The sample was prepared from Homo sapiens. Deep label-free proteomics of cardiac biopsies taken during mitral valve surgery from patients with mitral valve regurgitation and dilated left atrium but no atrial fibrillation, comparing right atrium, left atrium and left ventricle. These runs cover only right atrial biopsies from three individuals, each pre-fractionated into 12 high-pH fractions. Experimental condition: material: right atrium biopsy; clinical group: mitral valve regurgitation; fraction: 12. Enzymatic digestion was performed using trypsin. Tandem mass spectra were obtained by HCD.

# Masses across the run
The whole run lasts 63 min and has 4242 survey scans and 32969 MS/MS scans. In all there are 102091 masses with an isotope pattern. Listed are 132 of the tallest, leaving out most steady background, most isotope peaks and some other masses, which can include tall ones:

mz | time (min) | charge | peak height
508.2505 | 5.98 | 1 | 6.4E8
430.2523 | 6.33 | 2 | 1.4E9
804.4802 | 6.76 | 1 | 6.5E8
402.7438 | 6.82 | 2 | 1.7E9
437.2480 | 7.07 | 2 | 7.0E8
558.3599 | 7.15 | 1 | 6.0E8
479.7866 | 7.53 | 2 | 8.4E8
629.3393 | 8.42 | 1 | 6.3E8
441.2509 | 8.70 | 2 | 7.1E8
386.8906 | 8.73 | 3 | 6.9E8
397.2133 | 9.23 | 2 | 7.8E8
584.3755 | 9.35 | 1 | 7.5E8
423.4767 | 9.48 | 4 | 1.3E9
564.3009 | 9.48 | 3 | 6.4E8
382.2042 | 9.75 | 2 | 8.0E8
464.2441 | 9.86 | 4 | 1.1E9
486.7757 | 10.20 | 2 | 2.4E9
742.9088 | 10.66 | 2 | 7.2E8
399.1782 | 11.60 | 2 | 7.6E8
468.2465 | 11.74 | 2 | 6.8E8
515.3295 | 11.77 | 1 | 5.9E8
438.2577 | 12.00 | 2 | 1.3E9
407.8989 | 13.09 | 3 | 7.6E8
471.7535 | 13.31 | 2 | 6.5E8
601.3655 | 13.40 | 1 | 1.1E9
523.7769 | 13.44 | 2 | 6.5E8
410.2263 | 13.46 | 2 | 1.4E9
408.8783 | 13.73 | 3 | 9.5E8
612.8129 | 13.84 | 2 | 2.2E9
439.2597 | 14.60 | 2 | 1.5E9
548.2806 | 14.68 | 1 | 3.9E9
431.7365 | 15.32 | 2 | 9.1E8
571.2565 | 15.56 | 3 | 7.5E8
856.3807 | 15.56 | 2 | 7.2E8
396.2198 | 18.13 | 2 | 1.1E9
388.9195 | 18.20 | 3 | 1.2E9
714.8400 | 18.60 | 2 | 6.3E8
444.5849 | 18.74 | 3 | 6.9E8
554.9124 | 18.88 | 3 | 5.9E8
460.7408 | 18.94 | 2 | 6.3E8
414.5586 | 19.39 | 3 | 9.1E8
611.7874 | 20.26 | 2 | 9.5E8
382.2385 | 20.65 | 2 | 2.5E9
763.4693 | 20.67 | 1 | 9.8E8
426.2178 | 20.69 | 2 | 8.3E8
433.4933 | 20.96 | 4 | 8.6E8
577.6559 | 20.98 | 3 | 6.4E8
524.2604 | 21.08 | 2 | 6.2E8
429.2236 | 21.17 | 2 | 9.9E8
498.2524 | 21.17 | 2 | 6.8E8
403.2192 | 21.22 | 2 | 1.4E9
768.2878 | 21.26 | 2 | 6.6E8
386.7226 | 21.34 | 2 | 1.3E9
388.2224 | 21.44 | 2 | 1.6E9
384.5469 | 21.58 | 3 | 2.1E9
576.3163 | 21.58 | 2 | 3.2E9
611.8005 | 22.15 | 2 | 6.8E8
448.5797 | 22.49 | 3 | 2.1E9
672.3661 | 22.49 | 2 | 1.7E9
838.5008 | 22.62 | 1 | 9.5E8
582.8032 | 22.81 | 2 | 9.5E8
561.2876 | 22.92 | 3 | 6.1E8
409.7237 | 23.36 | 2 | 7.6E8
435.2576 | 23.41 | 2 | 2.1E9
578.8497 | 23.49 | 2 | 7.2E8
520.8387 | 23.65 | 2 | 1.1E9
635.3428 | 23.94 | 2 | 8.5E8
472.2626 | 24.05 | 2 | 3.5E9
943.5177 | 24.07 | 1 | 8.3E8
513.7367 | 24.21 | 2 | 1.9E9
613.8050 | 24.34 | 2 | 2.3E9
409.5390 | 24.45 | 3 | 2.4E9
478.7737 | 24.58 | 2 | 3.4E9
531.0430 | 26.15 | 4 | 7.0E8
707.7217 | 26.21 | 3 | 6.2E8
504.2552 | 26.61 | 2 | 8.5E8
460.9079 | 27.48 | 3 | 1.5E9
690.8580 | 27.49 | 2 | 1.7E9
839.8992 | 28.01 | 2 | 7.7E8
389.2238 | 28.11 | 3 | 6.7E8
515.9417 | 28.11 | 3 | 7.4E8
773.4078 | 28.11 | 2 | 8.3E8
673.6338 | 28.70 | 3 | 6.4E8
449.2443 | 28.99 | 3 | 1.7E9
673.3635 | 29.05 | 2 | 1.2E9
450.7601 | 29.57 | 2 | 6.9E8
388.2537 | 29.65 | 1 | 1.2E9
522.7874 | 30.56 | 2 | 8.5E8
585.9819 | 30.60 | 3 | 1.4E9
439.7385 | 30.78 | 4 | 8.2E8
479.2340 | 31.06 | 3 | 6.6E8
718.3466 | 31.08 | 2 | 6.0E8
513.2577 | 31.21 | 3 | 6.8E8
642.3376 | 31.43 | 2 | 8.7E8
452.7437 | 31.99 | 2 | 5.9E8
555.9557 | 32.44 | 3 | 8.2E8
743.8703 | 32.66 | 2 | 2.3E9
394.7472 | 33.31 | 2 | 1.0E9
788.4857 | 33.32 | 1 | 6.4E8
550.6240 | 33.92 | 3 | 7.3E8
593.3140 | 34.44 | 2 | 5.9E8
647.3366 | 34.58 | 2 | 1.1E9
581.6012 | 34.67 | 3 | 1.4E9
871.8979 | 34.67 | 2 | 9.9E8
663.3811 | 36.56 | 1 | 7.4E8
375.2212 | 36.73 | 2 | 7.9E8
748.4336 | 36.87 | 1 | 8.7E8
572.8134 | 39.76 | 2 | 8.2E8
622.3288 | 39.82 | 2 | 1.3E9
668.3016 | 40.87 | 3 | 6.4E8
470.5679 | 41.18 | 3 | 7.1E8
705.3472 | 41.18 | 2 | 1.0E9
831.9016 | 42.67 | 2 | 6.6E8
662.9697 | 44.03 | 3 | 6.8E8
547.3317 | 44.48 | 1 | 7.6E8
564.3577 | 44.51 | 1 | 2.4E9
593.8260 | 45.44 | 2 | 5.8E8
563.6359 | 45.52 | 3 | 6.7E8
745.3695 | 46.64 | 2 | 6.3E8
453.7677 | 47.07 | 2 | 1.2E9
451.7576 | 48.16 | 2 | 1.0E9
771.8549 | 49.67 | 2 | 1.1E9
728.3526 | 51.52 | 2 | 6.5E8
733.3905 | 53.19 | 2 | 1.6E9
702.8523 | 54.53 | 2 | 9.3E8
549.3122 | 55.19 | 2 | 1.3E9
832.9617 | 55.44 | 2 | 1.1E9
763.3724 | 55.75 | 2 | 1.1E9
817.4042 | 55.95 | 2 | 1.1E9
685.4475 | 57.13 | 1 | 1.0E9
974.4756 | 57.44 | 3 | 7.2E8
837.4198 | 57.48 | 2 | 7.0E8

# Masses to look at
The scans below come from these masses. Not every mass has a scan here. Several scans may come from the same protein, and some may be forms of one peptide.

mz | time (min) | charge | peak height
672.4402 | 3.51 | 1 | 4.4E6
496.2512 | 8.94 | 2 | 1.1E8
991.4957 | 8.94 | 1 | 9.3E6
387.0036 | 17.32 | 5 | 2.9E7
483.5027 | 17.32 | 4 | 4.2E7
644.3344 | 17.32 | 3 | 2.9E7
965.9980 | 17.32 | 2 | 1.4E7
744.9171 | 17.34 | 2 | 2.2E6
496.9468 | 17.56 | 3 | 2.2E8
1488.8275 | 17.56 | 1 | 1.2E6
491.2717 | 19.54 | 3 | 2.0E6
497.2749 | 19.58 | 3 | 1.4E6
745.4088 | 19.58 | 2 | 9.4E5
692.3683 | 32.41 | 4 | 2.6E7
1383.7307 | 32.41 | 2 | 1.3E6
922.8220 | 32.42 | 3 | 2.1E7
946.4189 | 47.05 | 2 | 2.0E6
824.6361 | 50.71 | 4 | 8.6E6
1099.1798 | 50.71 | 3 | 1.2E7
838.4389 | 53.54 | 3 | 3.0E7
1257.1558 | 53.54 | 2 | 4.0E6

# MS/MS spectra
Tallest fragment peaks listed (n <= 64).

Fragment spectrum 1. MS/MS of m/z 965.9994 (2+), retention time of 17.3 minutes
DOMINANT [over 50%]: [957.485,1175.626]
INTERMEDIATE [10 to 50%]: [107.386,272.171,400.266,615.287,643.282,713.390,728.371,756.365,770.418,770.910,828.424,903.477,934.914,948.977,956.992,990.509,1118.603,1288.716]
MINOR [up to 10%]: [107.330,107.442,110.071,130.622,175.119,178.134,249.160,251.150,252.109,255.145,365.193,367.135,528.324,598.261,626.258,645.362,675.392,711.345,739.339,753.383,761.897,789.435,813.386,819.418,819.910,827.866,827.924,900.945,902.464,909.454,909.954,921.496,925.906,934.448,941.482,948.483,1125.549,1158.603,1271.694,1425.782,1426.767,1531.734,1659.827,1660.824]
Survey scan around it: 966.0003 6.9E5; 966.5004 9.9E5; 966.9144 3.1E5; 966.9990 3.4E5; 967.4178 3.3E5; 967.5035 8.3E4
Fragment assignments: 175.119 is y1+ | 272.171 is y2+ | 400.266 is y3+ | 528.324 is y4+ | 675.392 is y5+ | 789.435 is y6+ | 903.477 is y7+ | 990.509 is y8+ | 1118.603 is y9+ | 1175.626 is y10+ | 1288.716 is y11+ | 713.390 is y12++ | 827.924 is y14++ | 909.454 is y15++ | 643.282 is b5+ | 756.365 is b6+ | 813.386 is b7+ | 941.482 is b8+ | 1531.734 is b13+ | 1659.827 is b14+ | 255.145 is y2-NH3+ | 1158.603 is y10-NH3+ | 1271.694 is y11-NH3+ | 761.897 is y13-NH3++ | 900.945 is y15-NH3++ | 626.258 is b5-NH3+ | 739.339 is b6-NH3+ | 249.160 is a2+ | 615.287 is a5+ | 728.371 is a6+ | 956.992 is parent-H2O++ | 957.485 is parent-NH3++ | 251.150 is HL internal | 252.109 is NH internal | 365.193 is NHL internal | 367.135 is DNH internal | 110.071 is imm. H | 828.424 is y14++ iso1 | 909.954 is y15++ iso1 | 1660.824 is b14+ iso1
Call: LYDNHLGKSNNFQKPR - 99%

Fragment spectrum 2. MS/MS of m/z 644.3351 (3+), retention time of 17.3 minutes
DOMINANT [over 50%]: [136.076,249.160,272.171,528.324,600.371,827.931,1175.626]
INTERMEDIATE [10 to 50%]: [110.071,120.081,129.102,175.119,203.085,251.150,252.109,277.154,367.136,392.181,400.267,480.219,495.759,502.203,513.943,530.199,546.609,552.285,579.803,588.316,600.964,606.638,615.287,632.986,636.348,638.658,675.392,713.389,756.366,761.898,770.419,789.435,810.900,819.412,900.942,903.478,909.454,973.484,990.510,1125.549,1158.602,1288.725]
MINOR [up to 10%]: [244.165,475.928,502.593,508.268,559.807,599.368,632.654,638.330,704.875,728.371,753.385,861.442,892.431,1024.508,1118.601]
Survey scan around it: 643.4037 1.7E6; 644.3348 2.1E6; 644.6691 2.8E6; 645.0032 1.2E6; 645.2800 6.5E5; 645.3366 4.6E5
The same neutral mass as scan 1, at another charge and at about the same time. Recurring here: scan 1's y5+, y6+, y7+, y8+, y9+, y10+, y12++ and y15++.
Fragment assignments: 175.119 is y1+ | 272.171 is y2+ | 400.267 is y3+ | 528.324 is y4+ | 675.392 is y5+ | 789.435 is y6+ | 903.478 is y7+ | 990.510 is y8+ | 495.759 is y8++ | 1118.601 is y9+ | 559.807 is y9++ | 1175.626 is y10+ | 588.316 is y10++ | 713.389 is y12++ | 513.943 is y13+++ | 552.285 is y14+++ | 909.454 is y15++ | 606.638 is y15+++ | 277.154 is b2+ | 392.181 is b3+ | 756.366 is b6+ | 973.484 is y8-NH3+ | 1158.602 is y10-NH3+ | 579.803 is y10-NH3++ | 636.348 is y11-NH3++ | 704.875 is y12-NH3++ | 761.898 is y13-NH3++ | 819.412 is y14-NH3++ | 900.942 is y15-NH3++ | 249.160 is a2+ | 728.371 is a6+ | 638.330 is parent-H2O+++ | 638.658 is parent-NH3+++ | 251.150 is HL internal | 252.109 is NH internal | 367.136 is DNH internal | 480.219 is DNHL internal | 530.199 is YDNH internal | 110.071 is imm. H | 120.081 is imm. F | 136.076 is imm. Y
Call: LYDNHLGKSNNFQKPR - 99%

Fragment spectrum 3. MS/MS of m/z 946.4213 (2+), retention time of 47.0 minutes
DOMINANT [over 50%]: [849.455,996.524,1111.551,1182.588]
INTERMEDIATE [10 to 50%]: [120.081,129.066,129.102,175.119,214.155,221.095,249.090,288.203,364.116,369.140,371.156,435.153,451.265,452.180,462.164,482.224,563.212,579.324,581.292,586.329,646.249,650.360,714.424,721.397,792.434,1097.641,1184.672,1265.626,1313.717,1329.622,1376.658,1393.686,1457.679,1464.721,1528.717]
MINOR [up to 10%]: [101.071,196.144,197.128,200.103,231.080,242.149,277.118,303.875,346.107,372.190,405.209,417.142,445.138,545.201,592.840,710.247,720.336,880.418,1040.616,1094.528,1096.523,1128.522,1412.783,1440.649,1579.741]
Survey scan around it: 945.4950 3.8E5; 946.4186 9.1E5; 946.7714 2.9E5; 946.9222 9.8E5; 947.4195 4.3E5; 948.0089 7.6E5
Fragment assignments: 175.119 is y1+ | 288.203 is y2+ | 451.265 is y3+ | 579.324 is y4+ | 650.360 is y5+ | 721.397 is y6+ | 792.434 is y7+ | 849.455 is y8+ | 996.524 is y9+ | 1111.551 is y10+ | 1182.588 is y11+ | 1329.622 is y12+ | 1457.679 is y13+ | 1528.717 is y14+ | 249.090 is b2+ | 364.116 is b3+ | 435.153 is b4+ | 563.212 is b5+ | 710.247 is b6+ | 1094.528 is y10-NH3+ | 1265.626 is y12-CH4SO+ | 1393.686 is y13-CH4SO+ | 1440.649 is y13-NH3+ | 720.336 is y13-H2O++ | 1464.721 is y14-CH4SO+ | 1579.741 is y15-CH4SO+ | 231.080 is b2-H2O+ | 346.107 is b3-H2O+ | 371.156 is b4-CH4SO+ | 417.142 is b4-H2O+ | 545.201 is b5-H2O+ | 646.249 is b6-CH4SO+ | 221.095 is a2+ | 129.066 is GA internal | 200.103 is AQ internal | 462.164 is DAQM(+15.99) internal | 101.071 is imm. Q | 120.081 is imm. F
Call: M(+15.99)TDAQM(+15.99)ADFGAAAQYLR - 99%

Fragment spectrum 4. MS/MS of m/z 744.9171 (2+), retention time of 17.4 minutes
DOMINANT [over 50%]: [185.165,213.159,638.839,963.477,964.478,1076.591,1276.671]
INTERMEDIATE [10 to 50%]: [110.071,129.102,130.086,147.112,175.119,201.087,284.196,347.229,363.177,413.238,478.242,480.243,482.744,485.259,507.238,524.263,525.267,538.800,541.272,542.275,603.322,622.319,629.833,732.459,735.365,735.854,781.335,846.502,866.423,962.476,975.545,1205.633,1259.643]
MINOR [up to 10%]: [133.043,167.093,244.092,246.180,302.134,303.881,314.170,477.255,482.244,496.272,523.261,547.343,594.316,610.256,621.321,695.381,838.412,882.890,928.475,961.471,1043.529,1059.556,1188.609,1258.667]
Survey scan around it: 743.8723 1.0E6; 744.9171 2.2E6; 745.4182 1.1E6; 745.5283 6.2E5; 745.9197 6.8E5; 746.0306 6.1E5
Fragment assignments: 147.112 is y1+ | 246.180 is y2+ | 347.229 is y3+ | 547.343 is y5+ | 732.459 is y7+ | 846.502 is y8+ | 975.545 is y9+ | 1076.591 is y10+ | 538.800 is y10++ | 1205.633 is y11+ | 603.322 is y11++ | 1276.671 is y12+ | 638.839 is y12++ | 695.381 is y13++ | 213.159 is b2+ | 284.196 is b3+ | 413.238 is b4+ | 1043.529 is b10+ | 129.102 is y1-H2O+ | 130.086 is y1-NH3+ | 1059.556 is y10-NH3+ | 1188.609 is y11-NH3+ | 594.316 is y11-H2O++ | 1258.667 is y12-H2O+ | 1259.643 is y12-NH3+ | 629.833 is y12-H2O++ | 496.272 is b5-H2O+ | 185.165 is a2+ | 201.087 is AE internal | 244.092 is EN internal | 302.134 is AET internal | 314.170 is IAE internal
Call: VIAETENGKTVTVK - 99%

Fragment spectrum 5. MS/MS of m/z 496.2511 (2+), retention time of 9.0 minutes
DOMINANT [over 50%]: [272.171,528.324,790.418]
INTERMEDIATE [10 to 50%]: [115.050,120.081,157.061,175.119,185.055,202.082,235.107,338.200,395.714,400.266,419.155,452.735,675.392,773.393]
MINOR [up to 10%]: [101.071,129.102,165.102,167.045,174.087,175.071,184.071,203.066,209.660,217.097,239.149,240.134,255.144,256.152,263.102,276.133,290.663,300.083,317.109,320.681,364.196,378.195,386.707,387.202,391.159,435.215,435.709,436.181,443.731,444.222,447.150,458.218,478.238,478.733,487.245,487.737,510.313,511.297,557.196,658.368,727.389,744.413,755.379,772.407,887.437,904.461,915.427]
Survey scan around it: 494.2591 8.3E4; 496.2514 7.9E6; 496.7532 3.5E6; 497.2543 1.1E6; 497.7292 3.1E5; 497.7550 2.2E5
Against scan 2, the neutral mass is about 939.50 Da lighter. The peaks in common include scan 2's y1+, y2+, y3+, y4+ and y5+.
Fragment assignments: 175.119 is y1+ | 272.171 is y2+ | 400.266 is y3+ | 528.324 is y4+ | 675.392 is y5+ | 338.200 is y5++ | 790.418 is y6+ | 395.714 is y6++ | 904.461 is y7+ | 452.735 is y7++ | 202.082 is b2+ | 317.109 is b3+ | 255.144 is y2-NH3+ | 510.313 is y4-H2O+ | 511.297 is y4-NH3+ | 256.152 is y4-NH3++ | 658.368 is y5-NH3+ | 773.393 is y6-NH3+ | 387.202 is y6-NH3++ | 887.437 is y7-NH3+ | 444.222 is y7-NH3++ | 184.071 is b2-H2O+ | 185.055 is b2-NH3+ | 300.083 is b3-NH3+ | 447.150 is b4-NH3+ | 174.087 is a2+ | 487.245 is parent-H2O++ | 487.737 is parent-NH3++ | 235.107 is N(+0.98)F-CO internal | 263.102 is N(+0.98)F internal | 276.133 is FQ internal | 391.159 is N(+0.98)FQ internal | 101.071 is imm. Q | 120.081 is imm. F
Call: SNN(+0.98)FQKPR - 99%

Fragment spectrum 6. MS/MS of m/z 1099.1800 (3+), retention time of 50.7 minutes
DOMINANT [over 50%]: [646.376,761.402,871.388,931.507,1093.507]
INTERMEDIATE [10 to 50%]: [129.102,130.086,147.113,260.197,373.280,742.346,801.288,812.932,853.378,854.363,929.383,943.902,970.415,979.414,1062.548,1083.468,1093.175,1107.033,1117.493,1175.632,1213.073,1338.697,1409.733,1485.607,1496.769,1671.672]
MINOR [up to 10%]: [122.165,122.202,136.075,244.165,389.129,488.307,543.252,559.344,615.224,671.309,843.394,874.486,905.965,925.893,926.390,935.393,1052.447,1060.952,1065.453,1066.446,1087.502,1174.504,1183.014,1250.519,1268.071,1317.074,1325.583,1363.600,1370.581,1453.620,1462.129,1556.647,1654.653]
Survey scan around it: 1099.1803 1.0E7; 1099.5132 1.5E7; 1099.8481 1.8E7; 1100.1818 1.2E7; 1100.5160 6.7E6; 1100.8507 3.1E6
Fragment assignments: 147.113 is y1+ | 260.197 is y2+ | 373.280 is y3+ | 488.307 is y4+ | 559.344 is y5+ | 646.376 is y6+ | 761.402 is y7+ | 874.486 is y8+ | 931.507 is y9+ | 1062.548 is y10+ | 1175.632 is y11+ | 1338.697 is y12+ | 1409.733 is y13+ | 1496.769 is y14+ | 812.932 is y15++ | 905.965 is y17++ | 1107.033 is y21++ | 1213.073 is y23++ | 543.252 is b4+ | 671.309 is b5+ | 742.346 is b6+ | 871.388 is b7+ | 1083.468 is b9+ | 1370.581 is b12+ | 1485.607 is b13+ | 1556.647 is b14+ | 1671.672 is b15+ | 943.902 is b17++ | 979.414 is b18++ | 1060.952 is b19++ | 1117.493 is b20++ | 1183.014 is b21++ | 1268.071 is b23++ | 1325.583 is b24++ | 1462.129 is b27++ | 129.102 is y1-H2O+ | 130.086 is y1-NH3+ | 853.378 is b7-H2O+ | 854.363 is b7-NH3+ | 1065.453 is b9-H2O+ | 1066.446 is b9-NH3+ | 1654.653 is b15-NH3+ | 935.393 is b17-NH3++ | 970.415 is b18-H2O++ | 1052.447 is b19-NH3++ | 1174.504 is b21-NH3++ | 1317.074 is b24-NH3++ | 1453.620 is b27-NH3++ | 843.394 is a7+ | 1093.175 is parent-H2O+++ | 1093.507 is parent-NH3+++ | 389.129 is N(+0.98)SAD internal | 615.224 is PDGTED internal | 136.075 is imm. Y
Call: QREEQAEPDGTEDADKSAYLMGLN(+0.98)SADLLK - 99%

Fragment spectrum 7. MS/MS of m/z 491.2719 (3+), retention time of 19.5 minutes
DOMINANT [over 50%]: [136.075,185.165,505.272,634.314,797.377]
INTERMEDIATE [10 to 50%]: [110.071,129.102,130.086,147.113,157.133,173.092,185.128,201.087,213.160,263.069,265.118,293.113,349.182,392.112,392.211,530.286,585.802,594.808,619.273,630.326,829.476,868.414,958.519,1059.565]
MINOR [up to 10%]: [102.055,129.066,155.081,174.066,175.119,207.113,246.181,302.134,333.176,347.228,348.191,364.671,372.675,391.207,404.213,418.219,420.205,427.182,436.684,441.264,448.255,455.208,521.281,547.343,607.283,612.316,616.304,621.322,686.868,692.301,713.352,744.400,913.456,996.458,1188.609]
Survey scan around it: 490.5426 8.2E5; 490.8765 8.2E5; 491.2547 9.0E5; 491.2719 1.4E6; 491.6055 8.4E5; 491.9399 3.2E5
Compared with scan 4, this peptide measures about 17.03 Da lighter. Shared peaks include scan 4's b2+, y1+, y2+, y3+ and y5+. Moved by the same mass, divided by the ion's charge: that scan's y8+ to 829.476, y9+ to 958.519, y10+ to 1059.565, y10++ to 530.286, y11+ to 1188.609.
Fragment assignments: 147.113 is y1+ | 246.181 is y2+ | 347.228 is y3+ | 547.343 is y5+ | 829.476 is y8+ | 958.519 is y9+ | 1059.565 is y10+ | 530.286 is y10++ | 1188.609 is y11+ | 594.808 is y11++ | 630.326 is y12++ | 686.868 is y13++ | 213.160 is b2+ | 129.102 is y1-H2O+ | 130.086 is y1-NH3+ | 521.281 is y10-H2O++ | 585.802 is y11-H2O++ | 621.322 is y12-H2O++ | 185.165 is a2+ | 302.134 is AET internal | 102.055 is imm. E
Call: VIAETEN(-17.03)GKTVTVK - 70%

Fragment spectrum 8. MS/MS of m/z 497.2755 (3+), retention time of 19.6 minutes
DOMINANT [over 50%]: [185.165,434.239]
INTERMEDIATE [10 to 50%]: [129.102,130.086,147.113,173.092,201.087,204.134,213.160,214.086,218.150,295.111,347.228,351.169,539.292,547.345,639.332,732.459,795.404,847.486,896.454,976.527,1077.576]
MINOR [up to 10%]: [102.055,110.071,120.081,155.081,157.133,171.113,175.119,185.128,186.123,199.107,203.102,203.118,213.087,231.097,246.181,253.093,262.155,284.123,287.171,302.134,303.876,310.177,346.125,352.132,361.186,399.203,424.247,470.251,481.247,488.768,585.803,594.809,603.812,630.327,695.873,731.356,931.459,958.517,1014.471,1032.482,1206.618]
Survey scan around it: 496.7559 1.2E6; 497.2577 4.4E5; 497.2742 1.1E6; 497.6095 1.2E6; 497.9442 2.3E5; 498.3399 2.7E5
Compared with scan 4, this peptide measures about 0.99 Da heavier. Recurring here: that scan's b2+, y1+, y2+, y3+, y5+ and y7+. Moved by the same mass, divided by the ion's charge: that scan's y8+ to 847.486, y9+ to 976.527, y10+ to 1077.576, y10++ to 539.292, y11+ to 1206.618.
Fragment assignments: 147.113 is y1+ | 246.181 is y2+ | 347.228 is y3+ | 547.345 is y5+ | 732.459 is y7+ | 847.486 is y8+ | 424.247 is y8++ | 976.527 is y9+ | 488.768 is y9++ | 1077.576 is y10+ | 539.292 is y10++ | 1206.618 is y11+ | 603.812 is y11++ | 639.332 is y12++ | 695.873 is y13++ | 213.160 is b2+ | 129.102 is y1-H2O+ | 130.086 is y1-NH3+ | 958.517 is y9-H2O+ | 594.809 is y11-H2O++ | 630.327 is y12-H2O++ | 185.165 is a2+ | 157.133 is IA-CO internal | 173.092 is AE-CO internal | 185.128 is IA internal | 186.123 is GK internal | 201.087 is AE internal | 203.102 is ET-CO internal | 213.087 is ET-H2O internal | 231.097 is ET internal | 284.123 is AET-H2O internal | 287.171 is GKT internal | 302.134 is AET internal | 346.125 is TEN(+0.98) internal | 102.055 is imm. E
Call: VIAETEN(+0.98)GKTVTVK - 99%

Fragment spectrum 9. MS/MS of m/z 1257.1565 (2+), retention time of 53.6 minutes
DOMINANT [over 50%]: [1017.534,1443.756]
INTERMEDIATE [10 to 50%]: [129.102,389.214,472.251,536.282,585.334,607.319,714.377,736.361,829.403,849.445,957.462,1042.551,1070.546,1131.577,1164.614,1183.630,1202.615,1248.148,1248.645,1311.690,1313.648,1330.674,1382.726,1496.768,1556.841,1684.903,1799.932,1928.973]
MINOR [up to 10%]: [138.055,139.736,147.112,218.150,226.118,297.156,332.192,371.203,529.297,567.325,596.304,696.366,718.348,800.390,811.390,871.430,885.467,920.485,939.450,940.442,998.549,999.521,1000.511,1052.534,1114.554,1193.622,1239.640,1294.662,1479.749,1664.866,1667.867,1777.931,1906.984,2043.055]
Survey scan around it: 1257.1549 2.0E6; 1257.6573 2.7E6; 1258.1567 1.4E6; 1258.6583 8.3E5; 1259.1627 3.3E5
Fragment assignments: 147.112 is y1+ | 218.150 is y2+ | 332.192 is y3+ | 389.214 is y4+ | 536.282 is y5+ | 607.319 is y6+ | 736.361 is y7+ | 849.445 is y8+ | 920.485 is y9+ | 1017.534 is y10+ | 1131.577 is y11+ | 1202.615 is y12+ | 1330.674 is y13+ | 1443.756 is y14+ | 1556.841 is y15+ | 1684.903 is y16+ | 1799.932 is y17+ | 1928.973 is y18+ | 1164.614 is y22++ | 371.203 is b4+ | 472.251 is b5+ | 585.334 is b6+ | 714.377 is b7+ | 829.403 is b8+ | 957.462 is b9+ | 1070.546 is b10+ | 1183.630 is b11+ | 1311.690 is b12+ | 1382.726 is b13+ | 1496.768 is b14+ | 1664.866 is b16+ | 1777.931 is b17+ | 1906.984 is b18+ | 129.102 is y1-H2O+ | 718.348 is y7-H2O+ | 999.521 is y10-H2O+ | 1000.511 is y10-NH3+ | 1114.554 is y11-NH3+ | 1313.648 is y13-NH3+ | 1667.867 is y16-NH3+ | 297.156 is b3-NH3+ | 567.325 is b6-H2O+ | 696.366 is b7-H2O+ | 811.390 is b8-H2O+ | 939.450 is b9-H2O+ | 940.442 is b9-NH3+ | 1052.534 is b10-H2O+ | 1294.662 is b12-NH3+ | 1479.749 is b14-NH3+ | 1042.551 is a10+ | 1248.148 is parent-H2O++ | 1248.645 is parent-NH3++
Call: ANKGTLEDQIIQANPALEAFGNAK - 99%

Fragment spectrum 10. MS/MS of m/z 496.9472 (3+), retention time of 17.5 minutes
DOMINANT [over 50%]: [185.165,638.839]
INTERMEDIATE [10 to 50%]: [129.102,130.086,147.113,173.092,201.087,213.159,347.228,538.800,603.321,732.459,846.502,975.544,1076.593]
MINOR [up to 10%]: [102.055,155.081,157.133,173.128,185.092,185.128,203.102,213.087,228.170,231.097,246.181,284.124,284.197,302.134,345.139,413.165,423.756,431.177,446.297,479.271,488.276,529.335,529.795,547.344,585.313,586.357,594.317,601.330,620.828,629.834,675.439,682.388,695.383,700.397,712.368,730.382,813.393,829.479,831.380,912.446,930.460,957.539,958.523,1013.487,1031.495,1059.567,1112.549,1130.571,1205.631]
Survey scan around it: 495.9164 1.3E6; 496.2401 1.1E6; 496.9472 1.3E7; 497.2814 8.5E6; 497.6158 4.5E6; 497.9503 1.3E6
The same neutral mass as scan 4, in a different charge state and at about the same time. Shared peaks include that scan's y8+, y9+, y10+, y10++, y11+, y11++, y12++ and y13++.
Fragment assignments: 147.113 is y1+ | 246.181 is y2+ | 347.228 is y3+ | 446.297 is y4+ | 547.344 is y5+ | 675.439 is y6+ | 732.459 is y7+ | 846.502 is y8+ | 423.756 is y8++ | 975.544 is y9+ | 488.276 is y9++ | 1076.593 is y10+ | 538.800 is y10++ | 1205.631 is y11+ | 603.321 is y11++ | 638.839 is y12++ | 695.383 is y13++ | 213.159 is b2+ | 284.197 is b3+ | 129.102 is y1-H2O+ | 130.086 is y1-NH3+ | 228.170 is y2-H2O+ | 529.335 is y5-H2O+ | 829.479 is y8-NH3+ | 957.539 is y9-H2O+ | 958.523 is y9-NH3+ | 479.271 is y9-H2O++ | 1059.567 is y10-NH3+ | 529.795 is y10-H2O++ | 594.317 is y11-H2O++ | 629.834 is y12-H2O++ | 185.165 is a2+ | 157.133 is IA-CO internal | 173.092 is AE-CO internal | 185.128 is IA internal | 201.087 is AE internal | 203.102 is ET-CO internal | 213.087 is ET-H2O internal | 231.097 is ET internal | 284.124 is AET-H2O internal | 302.134 is AET internal | 345.139 is TEN internal | 431.177 is AETE internal | 102.055 is imm. E
Call: VIAETENGKTVTVK - 99%

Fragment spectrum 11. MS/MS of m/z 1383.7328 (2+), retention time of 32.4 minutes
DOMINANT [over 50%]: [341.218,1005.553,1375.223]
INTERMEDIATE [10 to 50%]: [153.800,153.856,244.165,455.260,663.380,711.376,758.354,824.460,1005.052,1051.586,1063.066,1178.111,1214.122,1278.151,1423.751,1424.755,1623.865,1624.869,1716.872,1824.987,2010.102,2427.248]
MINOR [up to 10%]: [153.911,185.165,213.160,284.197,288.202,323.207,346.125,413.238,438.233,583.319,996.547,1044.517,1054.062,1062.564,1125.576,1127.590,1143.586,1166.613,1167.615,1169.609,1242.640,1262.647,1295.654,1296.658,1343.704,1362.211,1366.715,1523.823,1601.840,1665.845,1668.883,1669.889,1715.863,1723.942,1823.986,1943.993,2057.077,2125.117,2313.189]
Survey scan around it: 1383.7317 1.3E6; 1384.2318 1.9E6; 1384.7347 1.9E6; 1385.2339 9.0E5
Compared with scan 8, the neutral mass is about 1276.65 Da heavier. Shared peaks include that scan's b2+. Moved by the same mass, divided by the ion's charge: that scan's y1+ to 1423.751 (y12+ here), y3+ to 1623.865 (y14+ here), y5+ to 1823.986 (y16+ here), y8++ to 1062.564 (y19++ here).
Fragment assignments: 244.165 is y2+ | 341.218 is y3+ | 455.260 is y4+ | 583.319 is y5+ | 711.376 is y6+ | 824.460 is y7+ | 1051.586 is y9+ | 1166.613 is y10+ | 1295.654 is y11+ | 1423.751 is y12+ | 1623.865 is y14+ | 1823.986 is y16+ | 1005.052 is y18++ | 1062.564 is y19++ | 213.160 is b2+ | 284.197 is b3+ | 413.238 is b4+ | 758.354 is b7+ | 1044.517 is b10+ | 1143.586 is b11+ | 1343.704 is b13+ | 1715.863 is b16+ | 323.207 is y3-H2O+ | 438.233 is y4-NH3+ | 996.547 is y18-NH3++ | 1054.062 is y19-NH3++ | 1125.576 is b11-H2O+ | 185.165 is a2+ | 1375.223 is parent-NH3++ | 346.125 is TEN(+0.98) internal | 1167.615 is y10+ iso1 | 1296.658 is y11+ iso1 | 1424.755 is y12+ iso1 | 1624.869 is y14+ iso1 | 1716.872 is b16+ iso1
Call: VIAETEN(+0.98)GKTVTVKEDQVLQQNPPK - 99%

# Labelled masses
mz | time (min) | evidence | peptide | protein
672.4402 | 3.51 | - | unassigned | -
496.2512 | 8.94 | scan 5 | SNN(+0.98)FQKPR | MYH6
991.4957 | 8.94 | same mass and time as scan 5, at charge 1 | SNN(+0.98)FQKPR | MYH6
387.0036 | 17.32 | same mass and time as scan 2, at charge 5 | LYDNHLGKSNNFQKPR | MYH6
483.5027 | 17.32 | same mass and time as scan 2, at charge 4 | LYDNHLGKSNNFQKPR | MYH6
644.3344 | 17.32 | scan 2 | LYDNHLGKSNNFQKPR | MYH6
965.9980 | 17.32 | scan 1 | LYDNHLGKSNNFQKPR | MYH6
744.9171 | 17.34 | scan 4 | VIAETENGKTVTVK | MYH6
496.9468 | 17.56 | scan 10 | VIAETENGKTVTVK | MYH6
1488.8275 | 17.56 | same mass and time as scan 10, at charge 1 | VIAETENGKTVTVK | MYH6
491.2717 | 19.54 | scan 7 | VIAETEN(-17.03)GKTVTVK (uncertain) | MYH6, if the peptide is right
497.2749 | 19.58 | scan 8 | VIAETEN(+0.98)GKTVTVK | MYH6
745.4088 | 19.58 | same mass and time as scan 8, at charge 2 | VIAETEN(+0.98)GKTVTVK | MYH6
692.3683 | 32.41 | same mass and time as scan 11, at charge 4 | VIAETEN(+0.98)GKTVTVKEDQVLQQNPPK | MYH6
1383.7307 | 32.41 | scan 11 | VIAETEN(+0.98)GKTVTVKEDQVLQQNPPK | MYH6
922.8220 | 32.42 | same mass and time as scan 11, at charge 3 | VIAETEN(+0.98)GKTVTVKEDQVLQQNPPK | MYH6
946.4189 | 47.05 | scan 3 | M(+15.99)TDAQM(+15.99)ADFGAAAQYLR | MYH6
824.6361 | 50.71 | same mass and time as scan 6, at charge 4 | QREEQAEPDGTEDADKSAYLMGLN(+0.98)SADLLK | MYH6
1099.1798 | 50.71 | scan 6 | QREEQAEPDGTEDADKSAYLMGLN(+0.98)SADLLK | MYH6
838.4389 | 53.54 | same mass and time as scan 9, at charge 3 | ANKGTLEDQIIQANPALEAFGNAK | MYH6
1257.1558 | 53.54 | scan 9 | ANKGTLEDQIIQANPALEAFGNAK | MYH6

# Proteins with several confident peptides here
- Scans 1, 2, 3, 4, 5, 6, 8, 9, 10 and 11: 7 peptides of Myosin-6 (MYH6, P13533). These scans cover residues 1-17, 59-83, 212-235, 369-398 and 553-568 of its 1939 residues. Scan 7 may belong here too.